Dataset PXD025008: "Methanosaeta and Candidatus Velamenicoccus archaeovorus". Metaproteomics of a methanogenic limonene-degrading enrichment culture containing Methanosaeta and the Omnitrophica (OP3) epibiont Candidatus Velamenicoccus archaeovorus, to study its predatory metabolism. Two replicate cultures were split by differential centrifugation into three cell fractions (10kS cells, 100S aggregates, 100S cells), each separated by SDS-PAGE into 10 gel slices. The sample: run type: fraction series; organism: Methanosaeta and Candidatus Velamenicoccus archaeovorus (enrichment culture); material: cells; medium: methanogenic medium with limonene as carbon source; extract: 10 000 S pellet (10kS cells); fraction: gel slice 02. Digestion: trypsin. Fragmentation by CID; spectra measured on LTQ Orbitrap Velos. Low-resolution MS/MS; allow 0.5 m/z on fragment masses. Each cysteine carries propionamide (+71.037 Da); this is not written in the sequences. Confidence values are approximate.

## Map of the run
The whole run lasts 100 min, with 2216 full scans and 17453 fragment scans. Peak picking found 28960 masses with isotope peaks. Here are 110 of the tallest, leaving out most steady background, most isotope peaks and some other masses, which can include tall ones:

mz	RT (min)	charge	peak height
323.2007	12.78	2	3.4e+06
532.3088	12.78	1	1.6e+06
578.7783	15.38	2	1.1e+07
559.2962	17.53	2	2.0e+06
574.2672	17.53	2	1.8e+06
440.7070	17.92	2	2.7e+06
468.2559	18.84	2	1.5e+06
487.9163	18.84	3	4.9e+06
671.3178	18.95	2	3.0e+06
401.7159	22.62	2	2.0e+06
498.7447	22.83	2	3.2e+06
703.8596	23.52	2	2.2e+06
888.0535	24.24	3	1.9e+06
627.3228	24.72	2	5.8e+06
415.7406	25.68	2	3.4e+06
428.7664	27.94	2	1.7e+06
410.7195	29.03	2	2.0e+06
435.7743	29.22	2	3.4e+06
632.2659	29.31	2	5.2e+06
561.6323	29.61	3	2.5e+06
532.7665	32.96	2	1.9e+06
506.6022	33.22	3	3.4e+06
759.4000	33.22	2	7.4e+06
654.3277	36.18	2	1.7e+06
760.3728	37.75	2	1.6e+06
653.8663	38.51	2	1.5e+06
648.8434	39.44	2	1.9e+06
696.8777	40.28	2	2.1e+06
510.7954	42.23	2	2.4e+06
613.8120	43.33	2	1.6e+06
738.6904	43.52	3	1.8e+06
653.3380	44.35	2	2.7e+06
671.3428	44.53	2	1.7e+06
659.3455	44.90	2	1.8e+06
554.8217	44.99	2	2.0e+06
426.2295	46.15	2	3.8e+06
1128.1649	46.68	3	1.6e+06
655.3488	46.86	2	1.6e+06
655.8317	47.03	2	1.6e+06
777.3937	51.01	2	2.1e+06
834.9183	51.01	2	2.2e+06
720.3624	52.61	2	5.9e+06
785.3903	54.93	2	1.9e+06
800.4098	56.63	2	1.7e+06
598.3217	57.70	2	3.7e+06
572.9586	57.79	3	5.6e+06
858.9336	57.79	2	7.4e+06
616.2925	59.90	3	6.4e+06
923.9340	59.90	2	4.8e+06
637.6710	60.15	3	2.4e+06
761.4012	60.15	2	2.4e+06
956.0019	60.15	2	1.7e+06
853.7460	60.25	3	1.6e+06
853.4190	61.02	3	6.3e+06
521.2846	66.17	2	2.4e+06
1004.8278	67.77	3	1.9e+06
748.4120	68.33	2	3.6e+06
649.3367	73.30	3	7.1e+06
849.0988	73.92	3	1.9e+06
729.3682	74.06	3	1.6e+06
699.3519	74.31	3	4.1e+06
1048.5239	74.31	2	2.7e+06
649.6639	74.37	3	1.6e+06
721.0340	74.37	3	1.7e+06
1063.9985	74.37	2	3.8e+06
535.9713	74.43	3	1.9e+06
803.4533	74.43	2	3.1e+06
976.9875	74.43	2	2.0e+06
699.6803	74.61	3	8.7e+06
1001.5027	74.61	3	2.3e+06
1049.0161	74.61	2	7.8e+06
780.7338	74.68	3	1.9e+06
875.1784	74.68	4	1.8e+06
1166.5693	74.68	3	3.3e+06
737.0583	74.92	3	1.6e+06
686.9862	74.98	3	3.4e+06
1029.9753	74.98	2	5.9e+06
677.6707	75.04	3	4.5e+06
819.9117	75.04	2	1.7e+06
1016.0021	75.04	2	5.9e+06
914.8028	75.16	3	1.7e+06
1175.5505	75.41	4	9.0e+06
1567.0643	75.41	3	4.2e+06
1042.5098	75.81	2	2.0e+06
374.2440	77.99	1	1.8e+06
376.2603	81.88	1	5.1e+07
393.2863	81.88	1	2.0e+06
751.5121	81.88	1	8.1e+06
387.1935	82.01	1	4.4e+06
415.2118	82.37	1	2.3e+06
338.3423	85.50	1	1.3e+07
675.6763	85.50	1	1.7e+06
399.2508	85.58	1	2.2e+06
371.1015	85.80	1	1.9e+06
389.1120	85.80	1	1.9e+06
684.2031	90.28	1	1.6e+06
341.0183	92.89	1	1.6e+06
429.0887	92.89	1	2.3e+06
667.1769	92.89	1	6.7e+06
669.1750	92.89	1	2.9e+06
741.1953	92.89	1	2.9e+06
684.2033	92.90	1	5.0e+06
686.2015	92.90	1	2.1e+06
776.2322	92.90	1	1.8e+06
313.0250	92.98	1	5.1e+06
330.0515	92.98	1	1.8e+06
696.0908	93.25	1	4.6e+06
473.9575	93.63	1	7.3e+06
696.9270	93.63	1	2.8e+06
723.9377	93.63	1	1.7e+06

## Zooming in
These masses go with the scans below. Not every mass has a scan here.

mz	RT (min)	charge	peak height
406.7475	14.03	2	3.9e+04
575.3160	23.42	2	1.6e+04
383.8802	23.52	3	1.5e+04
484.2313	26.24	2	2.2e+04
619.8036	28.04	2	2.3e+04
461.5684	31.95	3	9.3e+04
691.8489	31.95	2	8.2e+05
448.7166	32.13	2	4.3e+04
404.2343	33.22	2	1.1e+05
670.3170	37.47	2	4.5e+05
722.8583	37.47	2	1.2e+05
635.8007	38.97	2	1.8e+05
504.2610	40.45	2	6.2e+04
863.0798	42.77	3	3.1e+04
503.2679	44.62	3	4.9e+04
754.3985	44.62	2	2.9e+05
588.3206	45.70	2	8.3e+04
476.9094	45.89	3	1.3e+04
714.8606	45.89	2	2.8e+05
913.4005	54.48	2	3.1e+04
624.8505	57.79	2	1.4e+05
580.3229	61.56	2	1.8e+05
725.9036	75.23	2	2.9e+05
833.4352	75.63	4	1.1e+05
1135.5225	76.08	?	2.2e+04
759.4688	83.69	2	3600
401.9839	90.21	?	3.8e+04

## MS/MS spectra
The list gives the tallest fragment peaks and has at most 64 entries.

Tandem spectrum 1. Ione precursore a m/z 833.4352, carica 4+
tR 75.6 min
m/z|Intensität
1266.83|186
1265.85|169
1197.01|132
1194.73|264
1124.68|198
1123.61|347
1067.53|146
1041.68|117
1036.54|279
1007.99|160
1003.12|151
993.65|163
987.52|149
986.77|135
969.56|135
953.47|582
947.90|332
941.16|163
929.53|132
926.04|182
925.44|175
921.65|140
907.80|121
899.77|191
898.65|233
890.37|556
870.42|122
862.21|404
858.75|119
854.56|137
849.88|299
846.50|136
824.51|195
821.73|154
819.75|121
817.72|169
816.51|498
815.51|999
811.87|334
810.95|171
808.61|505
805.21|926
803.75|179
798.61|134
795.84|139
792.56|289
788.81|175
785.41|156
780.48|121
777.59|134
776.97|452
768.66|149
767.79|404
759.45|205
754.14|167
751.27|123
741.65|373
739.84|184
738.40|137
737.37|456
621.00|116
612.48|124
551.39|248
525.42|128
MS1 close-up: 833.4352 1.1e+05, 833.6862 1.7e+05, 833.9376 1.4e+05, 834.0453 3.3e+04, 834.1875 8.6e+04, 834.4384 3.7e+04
ID: GSDLTPTLIDQVQIAIGGTGGAAASDIAWAGLYK
Probability: 0.90
Fragment ions: y5+ (551.39), y6+ (737.37), y6+ isotope (738.40), b8+ (785.41), y17++ (805.21), y7+ (808.61), b17++ (862.21), y19++ or b18++ (890.37), b9+ (898.65), y8+ (921.65), b19++ (941.16), b20++ (969.56), y9+ (1036.54), y10+ (1123.61), y10+ isotope (1124.68), y11+ (1194.73), y12+ (1265.85)

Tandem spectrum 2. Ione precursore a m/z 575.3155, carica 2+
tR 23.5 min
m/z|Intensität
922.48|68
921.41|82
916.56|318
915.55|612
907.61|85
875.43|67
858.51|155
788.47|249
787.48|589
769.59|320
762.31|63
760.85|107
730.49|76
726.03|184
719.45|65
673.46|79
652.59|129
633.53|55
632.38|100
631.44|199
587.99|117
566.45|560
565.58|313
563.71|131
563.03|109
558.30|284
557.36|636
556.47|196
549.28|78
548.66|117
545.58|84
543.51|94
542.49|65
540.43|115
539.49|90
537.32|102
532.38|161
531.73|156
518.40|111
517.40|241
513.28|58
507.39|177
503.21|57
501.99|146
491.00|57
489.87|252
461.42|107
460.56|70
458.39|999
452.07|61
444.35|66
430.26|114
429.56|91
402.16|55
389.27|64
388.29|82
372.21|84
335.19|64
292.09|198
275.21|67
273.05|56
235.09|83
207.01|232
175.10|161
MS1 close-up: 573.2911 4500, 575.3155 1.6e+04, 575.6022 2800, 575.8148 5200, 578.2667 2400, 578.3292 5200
ID: SFGAGVNELKK
Probability: 0.99
Fragment ions: b2+ (235.09), y2+ (275.21), b3+ (292.09), a4+ (335.19), y3+ (388.29), b5-H2O+ (402.16), y9++ (458.39), y4+ (517.40), y4+ isotope (518.40), precursor-H2O++ (566.45), y5+ (631.44), y5+ isotope (632.38), y6+ (730.49), b8+ (762.31), y7+ (787.48), y7+ isotope (788.47), y8+ (858.51), b9+ (875.43), y9+ (915.55), y9+ isotope (916.56)

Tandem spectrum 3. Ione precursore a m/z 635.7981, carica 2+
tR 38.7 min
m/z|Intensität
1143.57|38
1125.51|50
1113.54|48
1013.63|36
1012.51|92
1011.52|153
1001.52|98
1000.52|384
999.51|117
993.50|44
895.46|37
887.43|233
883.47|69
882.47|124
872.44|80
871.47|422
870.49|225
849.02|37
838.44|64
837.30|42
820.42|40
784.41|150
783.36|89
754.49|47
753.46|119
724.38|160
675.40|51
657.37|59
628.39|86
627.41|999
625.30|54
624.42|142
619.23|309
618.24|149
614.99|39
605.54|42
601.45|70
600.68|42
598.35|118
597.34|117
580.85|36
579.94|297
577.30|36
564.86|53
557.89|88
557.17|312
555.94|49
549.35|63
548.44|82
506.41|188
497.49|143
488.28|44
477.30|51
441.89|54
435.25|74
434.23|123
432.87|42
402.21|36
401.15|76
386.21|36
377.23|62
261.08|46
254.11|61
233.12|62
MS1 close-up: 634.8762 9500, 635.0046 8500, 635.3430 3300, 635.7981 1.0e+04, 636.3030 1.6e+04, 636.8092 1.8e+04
ID: GTIESWYGTEK
Probability: 0.99
Fragment ions: b3-H2O+ (254.11), y3+ (377.23), b4+ (401.15), y4+ (434.23), b5+ (488.28), y9++ (557.17), y5+ (597.34), y10-H2O++ (598.35), y6+ (783.36), b7+ (837.30), y7+ (870.49), y8+ (999.51)

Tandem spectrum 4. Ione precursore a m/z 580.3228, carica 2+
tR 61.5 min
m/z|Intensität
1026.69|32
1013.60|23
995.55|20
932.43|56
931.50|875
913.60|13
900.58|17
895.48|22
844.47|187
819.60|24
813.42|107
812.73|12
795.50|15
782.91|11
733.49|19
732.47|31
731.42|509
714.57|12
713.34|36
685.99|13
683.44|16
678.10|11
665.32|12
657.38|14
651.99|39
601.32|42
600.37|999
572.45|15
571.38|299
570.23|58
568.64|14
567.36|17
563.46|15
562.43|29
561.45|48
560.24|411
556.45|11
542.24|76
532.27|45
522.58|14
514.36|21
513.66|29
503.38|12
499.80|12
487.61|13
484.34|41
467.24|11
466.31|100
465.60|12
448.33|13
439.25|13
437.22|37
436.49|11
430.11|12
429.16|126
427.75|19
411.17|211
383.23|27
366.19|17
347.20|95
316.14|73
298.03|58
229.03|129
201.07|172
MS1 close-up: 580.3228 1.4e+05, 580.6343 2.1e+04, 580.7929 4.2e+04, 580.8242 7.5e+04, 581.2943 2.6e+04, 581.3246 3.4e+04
ID: DISLMPGVSIK
Probability: 0.99
Fragment ions: a2+ (201.07), b2+ (229.03), b3-H2O+ (298.03), b3+ (316.14), y3+ (347.20), b4-H2O+ (411.17), b4+ (429.16), b4+ isotope (430.11), y9++ (466.31), a5+ (532.27), b5-H2O+ (542.24), b5+ (560.24), precursor-H2O++ (571.38), y6+ (600.37), y6+ isotope (601.32), y7-H2O+ (713.34), y7+ (731.42), y7+ isotope (732.47), b8+ (813.42), y8+ (844.47), y9+ (931.50), y9+ isotope (932.43), b10+ (1013.60), y10-H2O+ (1026.69)

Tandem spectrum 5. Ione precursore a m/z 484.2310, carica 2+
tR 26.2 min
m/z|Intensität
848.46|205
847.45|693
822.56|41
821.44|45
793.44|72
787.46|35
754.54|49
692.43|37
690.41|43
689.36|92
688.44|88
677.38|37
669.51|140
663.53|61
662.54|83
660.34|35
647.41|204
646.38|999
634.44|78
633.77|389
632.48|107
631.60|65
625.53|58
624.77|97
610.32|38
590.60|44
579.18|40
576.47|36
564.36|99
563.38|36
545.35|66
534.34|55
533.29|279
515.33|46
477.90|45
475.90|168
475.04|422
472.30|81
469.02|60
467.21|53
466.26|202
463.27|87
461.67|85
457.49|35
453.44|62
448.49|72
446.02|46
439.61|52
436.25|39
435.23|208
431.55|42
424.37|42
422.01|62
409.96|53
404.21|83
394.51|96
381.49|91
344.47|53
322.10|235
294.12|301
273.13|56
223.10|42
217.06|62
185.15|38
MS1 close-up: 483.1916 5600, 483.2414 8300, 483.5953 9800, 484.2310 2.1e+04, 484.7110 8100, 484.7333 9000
ID: CFLEQEK
Probability: 0.99
Fragment ions: a2+ (294.12), b2+ (322.10), y3+ (404.21), b3+ (435.23), b3+ isotope (436.25), precursor-H2O++ (475.04), y4-H2O+ (515.33), y4+ (533.29), y4+ isotope (534.34), b4+ (564.36), y5+ (646.38), y5+ isotope (647.41), b5+ (692.43), y6+ (793.44), b6+ (821.44)

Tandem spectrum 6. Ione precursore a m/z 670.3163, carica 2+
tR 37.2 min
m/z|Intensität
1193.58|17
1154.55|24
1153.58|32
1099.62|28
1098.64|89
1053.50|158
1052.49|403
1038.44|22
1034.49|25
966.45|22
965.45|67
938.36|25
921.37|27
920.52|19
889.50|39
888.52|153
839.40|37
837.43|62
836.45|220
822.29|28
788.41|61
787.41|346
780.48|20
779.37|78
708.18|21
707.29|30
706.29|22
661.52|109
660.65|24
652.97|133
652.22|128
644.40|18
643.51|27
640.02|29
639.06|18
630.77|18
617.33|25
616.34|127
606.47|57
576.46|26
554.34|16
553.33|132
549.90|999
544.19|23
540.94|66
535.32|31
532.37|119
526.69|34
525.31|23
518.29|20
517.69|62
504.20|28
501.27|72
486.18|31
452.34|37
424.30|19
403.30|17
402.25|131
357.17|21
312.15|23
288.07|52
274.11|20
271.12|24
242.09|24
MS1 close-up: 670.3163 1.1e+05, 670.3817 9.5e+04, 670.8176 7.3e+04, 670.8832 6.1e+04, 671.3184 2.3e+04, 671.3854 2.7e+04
ID: WTSEGYDVGAVR
Probability: 0.99
Fragment ions: y2+ (274.11), b2+ (288.07), b3-H2O+ (357.17), y4+ (402.25), y4+ isotope (403.30), b4-H2O+ (486.18), y5+ (501.27), b4+ (504.20), y6+ (616.34), y6+ isotope (617.33), precursor-H2O++ (661.52), b6-H2O+ (706.29), y7+ (779.37), y7+ isotope (780.48), y8+ (836.45), y8+ isotope (837.43), b7+ (839.40), b8+ (938.36), y9+ (965.45), y9+ isotope (966.45), y10-H2O+ (1034.49), a10+ (1038.44), y10+ (1052.49), y10+ isotope (1053.50), y11+ (1153.58), y11+ isotope (1154.55)

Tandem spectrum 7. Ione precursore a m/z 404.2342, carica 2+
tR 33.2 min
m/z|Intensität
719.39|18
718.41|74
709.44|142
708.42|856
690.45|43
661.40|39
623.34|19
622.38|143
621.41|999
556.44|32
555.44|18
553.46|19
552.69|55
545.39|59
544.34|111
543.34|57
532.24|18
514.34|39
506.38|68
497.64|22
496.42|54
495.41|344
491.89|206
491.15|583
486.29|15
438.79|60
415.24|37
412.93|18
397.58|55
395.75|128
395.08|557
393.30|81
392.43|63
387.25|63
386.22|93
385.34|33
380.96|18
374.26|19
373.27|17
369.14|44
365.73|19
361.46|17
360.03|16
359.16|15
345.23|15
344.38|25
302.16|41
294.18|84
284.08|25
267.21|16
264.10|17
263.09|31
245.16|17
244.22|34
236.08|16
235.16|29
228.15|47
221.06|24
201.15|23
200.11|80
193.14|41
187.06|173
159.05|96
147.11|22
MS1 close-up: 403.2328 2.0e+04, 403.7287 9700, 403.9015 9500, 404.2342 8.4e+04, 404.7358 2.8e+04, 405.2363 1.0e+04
ID: VSDLVFK
Probability: 0.99
Fragment ions: y1+ (147.11), a2+ (159.05), b2+ (187.06), b3-H2O+ (284.08), y2+ (294.18), b3+ (302.16), y3+ (393.30), precursor-H2O++ (395.08), b4+ (415.24), y4+ (506.38), b5+ (514.34), y5+ (621.41), y5+ isotope (622.38), b6+ (661.40), y6-H2O+ (690.45), y6+ (708.42), y6+ isotope (709.44)

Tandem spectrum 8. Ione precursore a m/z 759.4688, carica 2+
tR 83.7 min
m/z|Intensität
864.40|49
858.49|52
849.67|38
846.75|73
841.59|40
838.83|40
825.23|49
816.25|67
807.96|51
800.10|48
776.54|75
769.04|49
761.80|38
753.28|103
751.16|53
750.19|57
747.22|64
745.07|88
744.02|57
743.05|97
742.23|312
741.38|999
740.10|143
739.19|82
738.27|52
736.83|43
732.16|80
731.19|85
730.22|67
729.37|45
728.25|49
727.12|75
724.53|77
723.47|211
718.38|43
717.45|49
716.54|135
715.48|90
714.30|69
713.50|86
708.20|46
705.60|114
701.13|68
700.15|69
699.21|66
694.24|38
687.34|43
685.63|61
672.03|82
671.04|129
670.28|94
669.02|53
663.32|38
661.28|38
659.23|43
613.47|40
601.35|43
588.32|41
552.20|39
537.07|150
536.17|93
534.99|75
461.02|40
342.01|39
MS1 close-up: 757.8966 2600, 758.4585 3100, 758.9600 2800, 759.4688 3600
ID: not identified

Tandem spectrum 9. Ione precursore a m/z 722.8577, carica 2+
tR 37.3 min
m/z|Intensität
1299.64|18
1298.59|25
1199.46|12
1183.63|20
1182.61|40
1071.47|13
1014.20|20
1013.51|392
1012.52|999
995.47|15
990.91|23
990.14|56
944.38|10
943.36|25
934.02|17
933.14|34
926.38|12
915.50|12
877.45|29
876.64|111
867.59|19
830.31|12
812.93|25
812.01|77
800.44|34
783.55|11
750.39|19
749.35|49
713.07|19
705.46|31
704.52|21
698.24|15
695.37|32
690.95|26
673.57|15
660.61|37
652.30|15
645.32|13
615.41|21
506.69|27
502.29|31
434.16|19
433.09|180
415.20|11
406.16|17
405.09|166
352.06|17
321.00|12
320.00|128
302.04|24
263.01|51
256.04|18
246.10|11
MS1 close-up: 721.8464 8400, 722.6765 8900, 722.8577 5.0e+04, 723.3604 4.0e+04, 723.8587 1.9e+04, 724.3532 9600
ID: DM(ox)GLPDANIQQVK
Probability: 0.99
Fragment ions: b2+ (263.01), b3-H2O+ (302.04), b3+ (320.00), a4+ (405.09), b4+ (433.09), b4+ isotope (434.16), y4+ (502.29), y9++ (506.69), y5+ (615.41), y7+ (800.44), b8+ (830.31), b9+ (943.36), b9+ isotope (944.38), y9+ (1012.52), y9+ isotope (1013.51), b10+ (1071.47), y11+ (1182.61), y11+ isotope (1183.63), b11+ (1199.46), b12+ (1298.59), b12+ isotope (1299.64)

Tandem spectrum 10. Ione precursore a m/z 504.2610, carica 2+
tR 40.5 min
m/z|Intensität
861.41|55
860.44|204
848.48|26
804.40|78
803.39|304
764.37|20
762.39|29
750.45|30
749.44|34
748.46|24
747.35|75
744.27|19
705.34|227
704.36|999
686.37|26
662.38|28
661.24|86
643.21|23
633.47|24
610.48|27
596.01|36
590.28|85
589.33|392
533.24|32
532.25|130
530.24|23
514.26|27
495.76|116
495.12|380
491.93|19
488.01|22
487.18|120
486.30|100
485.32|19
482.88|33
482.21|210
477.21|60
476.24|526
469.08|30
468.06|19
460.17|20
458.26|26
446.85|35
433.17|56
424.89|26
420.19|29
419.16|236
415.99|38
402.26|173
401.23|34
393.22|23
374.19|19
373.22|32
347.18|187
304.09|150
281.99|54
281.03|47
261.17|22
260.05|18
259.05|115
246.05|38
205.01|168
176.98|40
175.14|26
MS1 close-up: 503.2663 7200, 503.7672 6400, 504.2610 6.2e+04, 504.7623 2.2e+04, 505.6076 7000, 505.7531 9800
ID: FGVDLETAR
Probability: 0.99
Fragment ions: y1+ (175.14), a2+ (176.98), b2+ (205.01), y2+ (246.05), b3+ (304.09), y3+ (347.18), b4-H2O+ (401.23), y7++ (402.26), b4+ (419.16), b4+ isotope (420.19), y4-H2O+ (458.26), y4+ (476.24), y4+ isotope (477.21), precursor-H2O++ (495.12), b5-H2O+ (514.26), b5+ (532.25), b5+ isotope (533.24), y5+ (589.33), y5+ isotope (590.28), b6-H2O+ (643.21), b6+ (661.24), b6+ isotope (662.38), y6-H2O+ (686.37), y6+ (704.36), y6+ isotope (705.34), b7+ (762.39), y7+ (803.39), y7+ isotope (804.40), y8+ (860.44), y8+ isotope (861.41)

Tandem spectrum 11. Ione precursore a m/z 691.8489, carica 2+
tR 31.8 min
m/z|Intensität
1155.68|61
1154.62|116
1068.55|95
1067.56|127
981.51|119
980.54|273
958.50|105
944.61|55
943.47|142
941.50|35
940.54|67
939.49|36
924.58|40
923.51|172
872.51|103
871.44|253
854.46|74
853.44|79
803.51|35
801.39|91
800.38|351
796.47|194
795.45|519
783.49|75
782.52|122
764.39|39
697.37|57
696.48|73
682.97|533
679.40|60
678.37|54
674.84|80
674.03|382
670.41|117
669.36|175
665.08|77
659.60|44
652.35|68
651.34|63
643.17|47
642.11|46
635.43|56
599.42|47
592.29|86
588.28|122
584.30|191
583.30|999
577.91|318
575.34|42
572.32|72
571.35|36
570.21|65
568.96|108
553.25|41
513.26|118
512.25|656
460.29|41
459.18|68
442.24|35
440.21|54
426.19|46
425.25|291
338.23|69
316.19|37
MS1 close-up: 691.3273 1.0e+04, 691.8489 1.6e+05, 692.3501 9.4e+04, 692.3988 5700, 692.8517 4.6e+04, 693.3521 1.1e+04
ID: LDSSGQVIASSYR
Probability: 0.99
Fragment ions: b3+ (316.19), y2+ (338.23), y3+ (425.25), y3+ isotope (426.19), b5-H2O+ (442.24), y4+ (512.25), y4+ isotope (513.26), y11-H2O++ (568.96), b6-H2O+ (570.21), y11++ (577.91), y5+ (583.30), y5+ isotope (584.30), b6+ (588.28), y12++ (635.43), b7-H2O+ (669.36), y6-H2O+ (678.37), y6-NH3+ (679.40), precursor-H2O++ (682.97), y6+ (696.48), y7+ (795.45), y7+ isotope (796.47), b8+ (800.38), b8+ isotope (801.39), b9-H2O+ (853.44), b9+ (871.44), b9+ isotope (872.51), y8+ (923.51), y8+ isotope (924.58), b10-H2O+ (940.54), b10+ (958.50), y9+ (980.54), y9+ isotope (981.51), y10+ (1067.56), y10+ isotope (1068.55), y11+ (1154.62), y11+ isotope (1155.68)

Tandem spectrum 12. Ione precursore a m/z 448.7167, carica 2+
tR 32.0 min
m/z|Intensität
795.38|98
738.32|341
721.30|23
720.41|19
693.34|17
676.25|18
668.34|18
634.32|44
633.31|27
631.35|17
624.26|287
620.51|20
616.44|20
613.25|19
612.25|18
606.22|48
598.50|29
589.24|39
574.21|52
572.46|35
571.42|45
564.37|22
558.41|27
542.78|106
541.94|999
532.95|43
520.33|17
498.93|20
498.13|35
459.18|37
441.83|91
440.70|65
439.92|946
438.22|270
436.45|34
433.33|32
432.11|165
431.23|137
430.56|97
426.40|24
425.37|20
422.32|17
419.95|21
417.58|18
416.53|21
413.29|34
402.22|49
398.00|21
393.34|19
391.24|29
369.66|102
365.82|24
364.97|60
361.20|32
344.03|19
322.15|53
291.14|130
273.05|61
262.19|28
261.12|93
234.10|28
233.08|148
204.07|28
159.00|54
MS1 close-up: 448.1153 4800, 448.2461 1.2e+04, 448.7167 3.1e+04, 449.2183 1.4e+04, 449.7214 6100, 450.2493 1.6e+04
ID: TGNWFSGK
Probability: 0.99
Fragment ions: y2+ (204.07), b3+ (273.05), y3+ (291.14), y6++ (369.66), y4+ (438.22), precursor-H2O++ (439.92), b4+ (459.18), b5-NH3+ (589.24), y5+ (624.26), y6-NH3+ (721.30), y6+ (738.32), y7+ (795.38)

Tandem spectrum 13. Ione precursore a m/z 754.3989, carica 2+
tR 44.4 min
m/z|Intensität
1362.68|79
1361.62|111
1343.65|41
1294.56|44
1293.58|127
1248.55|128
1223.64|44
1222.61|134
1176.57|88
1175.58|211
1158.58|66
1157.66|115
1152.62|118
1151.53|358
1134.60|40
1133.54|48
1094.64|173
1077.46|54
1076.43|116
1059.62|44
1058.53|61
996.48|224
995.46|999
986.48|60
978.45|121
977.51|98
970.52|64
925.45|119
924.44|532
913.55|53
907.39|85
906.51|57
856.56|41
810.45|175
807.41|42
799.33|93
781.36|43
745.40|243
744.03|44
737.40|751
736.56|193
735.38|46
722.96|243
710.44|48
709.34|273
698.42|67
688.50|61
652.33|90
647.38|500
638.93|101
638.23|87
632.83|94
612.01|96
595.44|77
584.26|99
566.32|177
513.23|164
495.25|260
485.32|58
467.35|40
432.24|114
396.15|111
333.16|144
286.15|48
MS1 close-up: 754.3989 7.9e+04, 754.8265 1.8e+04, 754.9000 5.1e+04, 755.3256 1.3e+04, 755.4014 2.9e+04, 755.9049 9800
ID: TIAAGVANTGGYVWK
Probability: 0.99
Fragment ions: b3+ (286.15), y2+ (333.16), b5-H2O+ (396.15), y3+ (432.24), a6+ (485.32), b6-H2O+ (495.25), b6+ (513.23), b7-H2O+ (566.32), b7+ (584.26), y4+ (595.44), y12++ (612.01), y13++ (647.38), y5+ (652.33), b8+ (698.42), y6+ (709.34), y6+ isotope (710.44), precursor-H2O++ (745.40), b9-H2O+ (781.36), b9+ (799.33), y7+ (810.45), b10+ (856.56), y8-H2O+ (906.51), y8-NH3+ (907.39), b11+ (913.55), y8+ (924.44), y8+ isotope (925.45), y9-H2O+ (977.51), y9-NH3+ (978.45), y9+ (995.46), y9+ isotope (996.48), b12-H2O+ (1058.53), b12+ (1076.43), y10+ (1094.64), y11-H2O+ (1133.54), y11+ (1151.53), y11+ isotope (1152.62), b13-H2O+ (1157.66), b13+ (1175.58), b13+ isotope (1176.57), y12+ (1222.61), y12+ isotope (1223.64), y13+ (1293.58), y13+ isotope (1294.56), b14-H2O+ (1343.65), b14+ (1361.62), b14+ isotope (1362.68)

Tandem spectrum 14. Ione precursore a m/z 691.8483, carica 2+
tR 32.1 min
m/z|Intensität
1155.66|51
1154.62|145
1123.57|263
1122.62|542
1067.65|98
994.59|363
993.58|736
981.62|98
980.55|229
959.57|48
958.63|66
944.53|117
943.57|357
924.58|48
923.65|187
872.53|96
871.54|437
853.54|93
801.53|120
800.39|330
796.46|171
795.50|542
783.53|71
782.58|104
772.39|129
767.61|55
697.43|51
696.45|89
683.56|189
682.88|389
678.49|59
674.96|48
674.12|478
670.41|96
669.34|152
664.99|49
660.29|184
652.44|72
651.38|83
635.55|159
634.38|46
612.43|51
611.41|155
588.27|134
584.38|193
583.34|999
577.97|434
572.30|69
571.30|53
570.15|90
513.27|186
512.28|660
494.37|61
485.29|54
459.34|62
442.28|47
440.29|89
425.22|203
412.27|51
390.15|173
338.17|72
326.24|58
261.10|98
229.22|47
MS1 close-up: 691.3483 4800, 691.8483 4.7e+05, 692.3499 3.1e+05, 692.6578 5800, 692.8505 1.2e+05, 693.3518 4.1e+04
Same precursor as scan 11 and at about the same time. Recurring here: scan 11's y6+, y7+, y8+, y9+, y10+, y11+, y11++ and y12++.
ID: LDSSGQVIASSYR
Probability: 0.99
Fragment ions: b2+ (229.22), y2+ (338.17), y3+ (425.22), b5-H2O+ (442.28), y4-H2O+ (494.37), y4+ (512.28), y4+ isotope (513.27), y11++ (577.97), y5+ (583.34), y5+ isotope (584.38), b6+ (588.27), y12++ (635.55), b7-H2O+ (669.34), y6-H2O+ (678.49), precursor-H2O++ (682.88), y6+ (696.45), y6+ isotope (697.43), y7+ (795.50), y7+ isotope (796.46), b8+ (800.39), b8+ isotope (801.53), b9-H2O+ (853.54), b9+ (871.54), b9+ isotope (872.53), y8+ (923.65), y8+ isotope (924.58), b10+ (958.63), b10+ isotope (959.57), y9+ (980.55), y9+ isotope (981.62), y10+ (1067.65), y11+ (1154.62), y11+ isotope (1155.66)

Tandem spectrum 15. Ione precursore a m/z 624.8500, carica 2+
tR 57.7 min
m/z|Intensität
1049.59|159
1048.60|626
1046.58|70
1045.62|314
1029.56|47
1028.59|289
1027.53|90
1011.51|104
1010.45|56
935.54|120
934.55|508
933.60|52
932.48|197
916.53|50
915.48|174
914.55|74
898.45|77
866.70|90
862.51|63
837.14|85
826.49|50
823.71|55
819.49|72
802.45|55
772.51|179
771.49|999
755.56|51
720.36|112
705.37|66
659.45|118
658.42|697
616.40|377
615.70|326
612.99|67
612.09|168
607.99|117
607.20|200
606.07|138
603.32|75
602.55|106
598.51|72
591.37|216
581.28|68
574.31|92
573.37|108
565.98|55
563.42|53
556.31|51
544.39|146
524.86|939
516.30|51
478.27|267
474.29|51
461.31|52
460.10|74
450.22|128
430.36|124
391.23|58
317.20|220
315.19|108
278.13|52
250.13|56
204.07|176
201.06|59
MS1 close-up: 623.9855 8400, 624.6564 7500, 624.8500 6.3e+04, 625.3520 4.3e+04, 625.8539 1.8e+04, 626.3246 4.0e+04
ID: SLNYLNNILGK
Probability: 0.99
Fragment ions: b2+ (201.06), y2+ (204.07), b3+ (315.19), y3+ (317.20), y4+ (430.36), a4+ (450.22), b4+ (478.27), y9++ (524.86), y5+ (544.39), a5+ (563.42), b5-H2O+ (573.37), y10++ (581.28), b5+ (591.37), precursor-H2O++ (615.70), y6+ (658.42), y6+ isotope (659.45), b6+ (705.37), y7+ (771.49), y7+ isotope (772.51), b7-NH3+ (802.45), b7+ (819.49), b8-H2O+ (914.55), b8-NH3+ (915.48), b8+ (932.48), b8+ isotope (933.60), y8+ (934.55), y8+ isotope (935.54), b9-H2O+ (1027.53), b9-NH3+ (1028.59), b9-NH3+ isotope (1029.56), b9+ (1045.62), b9+ isotope (1046.58), y9+ (1048.60), y9+ isotope (1049.59)

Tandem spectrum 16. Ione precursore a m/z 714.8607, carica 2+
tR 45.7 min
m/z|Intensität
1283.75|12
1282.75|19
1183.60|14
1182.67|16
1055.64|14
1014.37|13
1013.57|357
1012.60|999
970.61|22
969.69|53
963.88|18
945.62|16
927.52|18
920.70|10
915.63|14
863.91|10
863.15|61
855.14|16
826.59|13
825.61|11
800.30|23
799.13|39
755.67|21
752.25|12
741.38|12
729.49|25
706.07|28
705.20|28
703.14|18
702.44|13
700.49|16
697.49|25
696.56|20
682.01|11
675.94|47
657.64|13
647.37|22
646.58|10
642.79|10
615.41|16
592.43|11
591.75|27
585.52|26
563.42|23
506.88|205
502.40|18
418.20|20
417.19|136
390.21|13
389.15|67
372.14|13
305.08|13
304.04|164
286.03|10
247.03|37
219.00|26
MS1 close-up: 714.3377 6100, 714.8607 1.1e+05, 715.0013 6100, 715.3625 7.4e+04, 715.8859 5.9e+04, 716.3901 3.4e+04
Relative to scan 9, the neutral mass is about 15.99 Da lighter. Shared peaks include that scan's y9+ and y9++. Moved by the same mass: that scan's b2+ to 247.03, b3+ to 304.04, b4+ to 417.19.
ID: DMGLPDANIQQVK
Probability: 0.99
Fragment ions: a2+ (219.00), b2+ (247.03), b3+ (304.04), a4+ (389.15), b4+ (417.19), b4+ isotope (418.20), y9++ (506.88), y10++ (563.42), y11++ (591.75), precursor-H2O++ (706.07), y6+ (729.49), y9+ (1012.60), y9+ isotope (1013.57)

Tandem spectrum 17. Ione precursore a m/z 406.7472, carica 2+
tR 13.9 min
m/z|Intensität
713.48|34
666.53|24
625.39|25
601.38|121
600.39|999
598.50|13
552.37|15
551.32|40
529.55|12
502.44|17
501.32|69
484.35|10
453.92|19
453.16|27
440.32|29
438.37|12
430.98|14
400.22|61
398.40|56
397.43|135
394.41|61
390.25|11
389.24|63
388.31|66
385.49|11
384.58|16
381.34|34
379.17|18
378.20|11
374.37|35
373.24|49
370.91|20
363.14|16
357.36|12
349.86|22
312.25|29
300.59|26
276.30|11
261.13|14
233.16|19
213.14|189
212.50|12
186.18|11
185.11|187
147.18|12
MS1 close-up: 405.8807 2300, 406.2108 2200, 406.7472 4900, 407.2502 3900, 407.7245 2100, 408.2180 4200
ID: VIVQPEK
Probability: 0.99
Fragment ions: a2+ (185.11), b2+ (213.14), b3+ (312.25), y3+ (373.24), b4+ (440.32), y4+ (501.32), y4+ isotope (502.44), y5+ (600.39), y5+ isotope (601.38), b6+ (666.53), y6+ (713.48)

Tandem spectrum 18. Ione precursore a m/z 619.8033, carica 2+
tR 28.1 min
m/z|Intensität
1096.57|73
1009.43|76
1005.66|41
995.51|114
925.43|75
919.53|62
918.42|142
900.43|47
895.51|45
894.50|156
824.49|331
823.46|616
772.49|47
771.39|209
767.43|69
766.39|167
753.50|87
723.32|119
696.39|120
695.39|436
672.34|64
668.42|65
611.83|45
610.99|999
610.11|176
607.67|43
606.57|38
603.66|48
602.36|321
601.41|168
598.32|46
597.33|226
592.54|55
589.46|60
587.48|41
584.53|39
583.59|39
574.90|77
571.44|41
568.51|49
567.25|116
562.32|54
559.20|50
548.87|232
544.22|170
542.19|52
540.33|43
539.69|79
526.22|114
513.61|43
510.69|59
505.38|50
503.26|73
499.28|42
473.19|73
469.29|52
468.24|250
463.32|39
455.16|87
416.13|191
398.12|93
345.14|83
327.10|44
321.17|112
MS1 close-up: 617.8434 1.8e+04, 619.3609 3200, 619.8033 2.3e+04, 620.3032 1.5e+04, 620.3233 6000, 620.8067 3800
ID: AASDAGAAGVFSSK
Probability: 0.99
Fragment ions: y3+ (321.17), b4-H2O+ (327.10), b4+ (345.14), b5-H2O+ (398.12), b5+ (416.13), b6-H2O+ (455.16), y4+ (468.24), y4+ isotope (469.29), b6+ (473.19), y11++ (505.38), b7-H2O+ (526.22), b7+ (544.22), y12++ (548.87), y5+ (567.25), b8-H2O+ (597.33), b8-H2O+ isotope (598.32), precursor-H2O++ (610.99), b9+ (672.34), y7+ (695.39), y7+ isotope (696.39), y8+ (766.39), y8+ isotope (767.43), b10+ (771.39), b10+ isotope (772.49), y9+ (823.46), y9+ isotope (824.49), y10+ (894.50), y10+ isotope (895.51), b11-H2O+ (900.43), b11+ (918.42), b11+ isotope (919.53), y11+ (1009.43), y12+ (1096.57)

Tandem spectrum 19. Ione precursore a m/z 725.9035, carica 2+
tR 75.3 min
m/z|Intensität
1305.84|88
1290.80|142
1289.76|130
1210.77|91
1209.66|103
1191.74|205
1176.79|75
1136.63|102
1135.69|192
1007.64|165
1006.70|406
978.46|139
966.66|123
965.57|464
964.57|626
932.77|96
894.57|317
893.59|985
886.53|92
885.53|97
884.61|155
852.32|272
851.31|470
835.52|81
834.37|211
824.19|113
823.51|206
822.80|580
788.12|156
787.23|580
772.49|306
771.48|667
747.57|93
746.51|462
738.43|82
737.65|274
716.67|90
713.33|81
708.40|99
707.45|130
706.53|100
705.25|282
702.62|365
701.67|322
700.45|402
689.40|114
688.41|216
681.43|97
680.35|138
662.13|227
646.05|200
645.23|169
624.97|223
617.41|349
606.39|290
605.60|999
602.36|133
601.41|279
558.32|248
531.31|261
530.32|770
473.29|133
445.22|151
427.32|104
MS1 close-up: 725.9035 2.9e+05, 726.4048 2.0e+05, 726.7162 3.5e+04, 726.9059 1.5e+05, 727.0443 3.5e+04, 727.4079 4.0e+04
ID: MALELFEPFIIK
Probability: 0.99
Fragment ions: b4-H2O+ (427.32), b4+ (445.22), a5+ (530.32), b5+ (558.32), y5+ (617.41), y10++ (624.97), b6+ (705.25), y6+ (746.51), y6+ isotope (747.57), b7+ (834.37), b7+ isotope (835.52), y7+ (893.59), y7+ isotope (894.57), y8+ (1006.70), y8+ isotope (1007.64), y9+ (1135.69), y9+ isotope (1136.63), b10+ (1191.74)

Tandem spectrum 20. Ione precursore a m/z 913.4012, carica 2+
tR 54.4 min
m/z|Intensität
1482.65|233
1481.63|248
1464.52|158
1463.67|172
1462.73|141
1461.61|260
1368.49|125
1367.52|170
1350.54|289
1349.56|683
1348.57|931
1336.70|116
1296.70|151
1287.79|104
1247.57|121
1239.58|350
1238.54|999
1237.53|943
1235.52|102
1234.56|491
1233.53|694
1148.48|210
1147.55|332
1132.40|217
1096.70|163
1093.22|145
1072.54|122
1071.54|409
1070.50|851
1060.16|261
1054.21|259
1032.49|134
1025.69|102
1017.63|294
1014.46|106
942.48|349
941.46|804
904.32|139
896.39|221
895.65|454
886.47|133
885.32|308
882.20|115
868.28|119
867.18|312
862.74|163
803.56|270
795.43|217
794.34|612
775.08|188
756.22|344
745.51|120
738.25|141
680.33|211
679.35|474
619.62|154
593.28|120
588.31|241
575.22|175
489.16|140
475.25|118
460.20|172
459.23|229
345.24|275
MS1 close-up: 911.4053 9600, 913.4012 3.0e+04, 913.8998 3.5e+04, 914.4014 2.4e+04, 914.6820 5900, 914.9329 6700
ID: GYGSLDYEFDGYNPTK
Probability: 0.99
Fragment ions: y3+ (345.24), y4+ (459.23), b6-H2O+ (575.22), b6+ (593.28), y6+ (679.35), y6+ isotope (680.33), b7-H2O+ (738.25), b7+ (756.22), y13++ (775.08), y7+ (794.34), y7+ isotope (795.43), y14++ (803.56), b8+ (885.32), b8+ isotope (886.47), precursor-H2O++ (904.32), y8+ (941.46), y8+ isotope (942.48), b9-H2O+ (1014.46), b9+ (1032.49), y9+ (1070.50), y9+ isotope (1071.54), b10+ (1147.55), b10+ isotope (1148.48), y10+ (1233.53), y10+ isotope (1234.56), y11+ (1348.57), y11+ isotope (1349.56), b12+ (1367.52), b12+ isotope (1368.49), y12+ (1461.61), y12+ isotope (1462.73), b13-H2O+ (1463.67), b13+ (1481.63), b13+ isotope (1482.65)

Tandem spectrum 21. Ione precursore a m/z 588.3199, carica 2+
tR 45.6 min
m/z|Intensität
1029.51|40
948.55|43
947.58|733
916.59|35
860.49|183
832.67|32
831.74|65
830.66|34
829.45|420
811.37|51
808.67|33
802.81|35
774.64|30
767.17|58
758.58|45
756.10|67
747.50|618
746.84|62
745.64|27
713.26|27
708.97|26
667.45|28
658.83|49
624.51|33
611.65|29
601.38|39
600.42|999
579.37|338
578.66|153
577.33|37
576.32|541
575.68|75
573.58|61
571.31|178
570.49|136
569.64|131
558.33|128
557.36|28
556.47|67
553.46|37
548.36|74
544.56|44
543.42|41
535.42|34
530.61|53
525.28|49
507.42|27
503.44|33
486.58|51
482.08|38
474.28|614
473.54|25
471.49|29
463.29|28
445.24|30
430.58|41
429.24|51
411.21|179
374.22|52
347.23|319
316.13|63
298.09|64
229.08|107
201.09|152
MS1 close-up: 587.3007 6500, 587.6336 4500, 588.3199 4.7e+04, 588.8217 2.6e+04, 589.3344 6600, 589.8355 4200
Compared with scan 4, this peptide measures about 15.99 Da heavier. Recurring here: scan 4's b2+, b3+, b4+, y3+ and y6+. Moved by the same mass: that scan's b5+ to 576.32, b8+ to 829.45, b10+ to 1029.51, y7+ to 747.50, y8+ to 860.49.
ID: DISLM(ox)PGVSIK
Probability: 0.99
Fragment ions: a2+ (201.09), b2+ (229.08), b3-H2O+ (298.09), b3+ (316.13), y3+ (347.23), y7++ (374.22), b4-H2O+ (411.21), b4+ (429.24), y9++ (474.28), y5+ (503.44), b5-H2O+ (558.33), b5+ (576.32), b5+ isotope (577.33), precursor-H2O++ (579.37), y6+ (600.42), y6+ isotope (601.38), y7+ (747.50), b8-H2O+ (811.37), b8+ (829.45), y8+ (860.49), b9+ (916.59), y9+ (947.58), y9+ isotope (948.55), b10+ (1029.51)

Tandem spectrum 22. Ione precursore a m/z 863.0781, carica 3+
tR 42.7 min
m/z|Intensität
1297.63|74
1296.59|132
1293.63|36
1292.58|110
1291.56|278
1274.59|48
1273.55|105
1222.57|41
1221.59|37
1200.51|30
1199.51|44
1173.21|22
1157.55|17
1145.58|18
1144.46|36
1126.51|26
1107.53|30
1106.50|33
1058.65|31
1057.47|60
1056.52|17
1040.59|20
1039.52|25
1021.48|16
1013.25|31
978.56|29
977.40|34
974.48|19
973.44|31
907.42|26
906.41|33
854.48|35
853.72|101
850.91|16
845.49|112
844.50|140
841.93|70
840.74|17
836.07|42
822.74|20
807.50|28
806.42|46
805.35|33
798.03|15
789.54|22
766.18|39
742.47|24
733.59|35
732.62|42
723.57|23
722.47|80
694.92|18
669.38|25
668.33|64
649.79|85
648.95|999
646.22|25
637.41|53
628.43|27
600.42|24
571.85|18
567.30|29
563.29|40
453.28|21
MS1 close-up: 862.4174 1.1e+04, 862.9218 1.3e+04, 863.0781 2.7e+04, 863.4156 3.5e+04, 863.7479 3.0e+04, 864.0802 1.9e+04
ID: EITQAHYTLSM(ox)PPEEPAISAEEK
Probability: 0.99
Fragment ions: y5+ (563.29), y11++ (600.42), b11++ (646.22), y12++ (648.95), y13++ (722.47), y8+ (844.50), y9+ (973.44), y9+ isotope (974.48), b9-H2O+ (1039.52), b9-H2O+ isotope (1040.59), b9+ (1057.47), b10-H2O+ (1126.51), b10+ (1144.46), b10+ isotope (1145.58), y21++ (1173.21), y11+ (1199.51), y11+ isotope (1200.51), b11-H2O+ (1273.55), b11-H2O+ isotope (1274.59), b11+ (1291.56), b11+ isotope (1292.58), y12+ (1296.59), y12+ isotope (1297.63)

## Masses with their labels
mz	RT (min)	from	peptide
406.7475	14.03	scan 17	VIVQPEK
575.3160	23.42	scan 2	SFGAGVNELKK
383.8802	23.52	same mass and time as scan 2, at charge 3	SFGAGVNELKK
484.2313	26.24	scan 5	CFLEQEK
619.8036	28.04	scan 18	AASDAGAAGVFSSK
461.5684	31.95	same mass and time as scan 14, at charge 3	LDSSGQVIASSYR
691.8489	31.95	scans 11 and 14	LDSSGQVIASSYR
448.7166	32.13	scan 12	TGNWFSGK
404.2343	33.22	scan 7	VSDLVFK
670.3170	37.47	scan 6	WTSEGYDVGAVR
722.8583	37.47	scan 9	DM(ox)GLPDANIQQVK
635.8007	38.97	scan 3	GTIESWYGTEK
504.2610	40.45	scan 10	FGVDLETAR
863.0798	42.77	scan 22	EITQAHYTLSM(ox)PPEEPAISAEEK
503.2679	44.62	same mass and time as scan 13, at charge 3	TIAAGVANTGGYVWK
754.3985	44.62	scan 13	TIAAGVANTGGYVWK
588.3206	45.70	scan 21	DISLM(ox)PGVSIK
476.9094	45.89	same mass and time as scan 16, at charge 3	DMGLPDANIQQVK
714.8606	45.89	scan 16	DMGLPDANIQQVK
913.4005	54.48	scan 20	GYGSLDYEFDGYNPTK
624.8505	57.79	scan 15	SLNYLNNILGK
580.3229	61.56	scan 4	DISLMPGVSIK
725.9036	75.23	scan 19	MALELFEPFIIK
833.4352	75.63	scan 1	GSDLTPTLIDQVQIAIGGTGGAAASDIAWAGLYK
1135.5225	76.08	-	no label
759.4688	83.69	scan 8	no label
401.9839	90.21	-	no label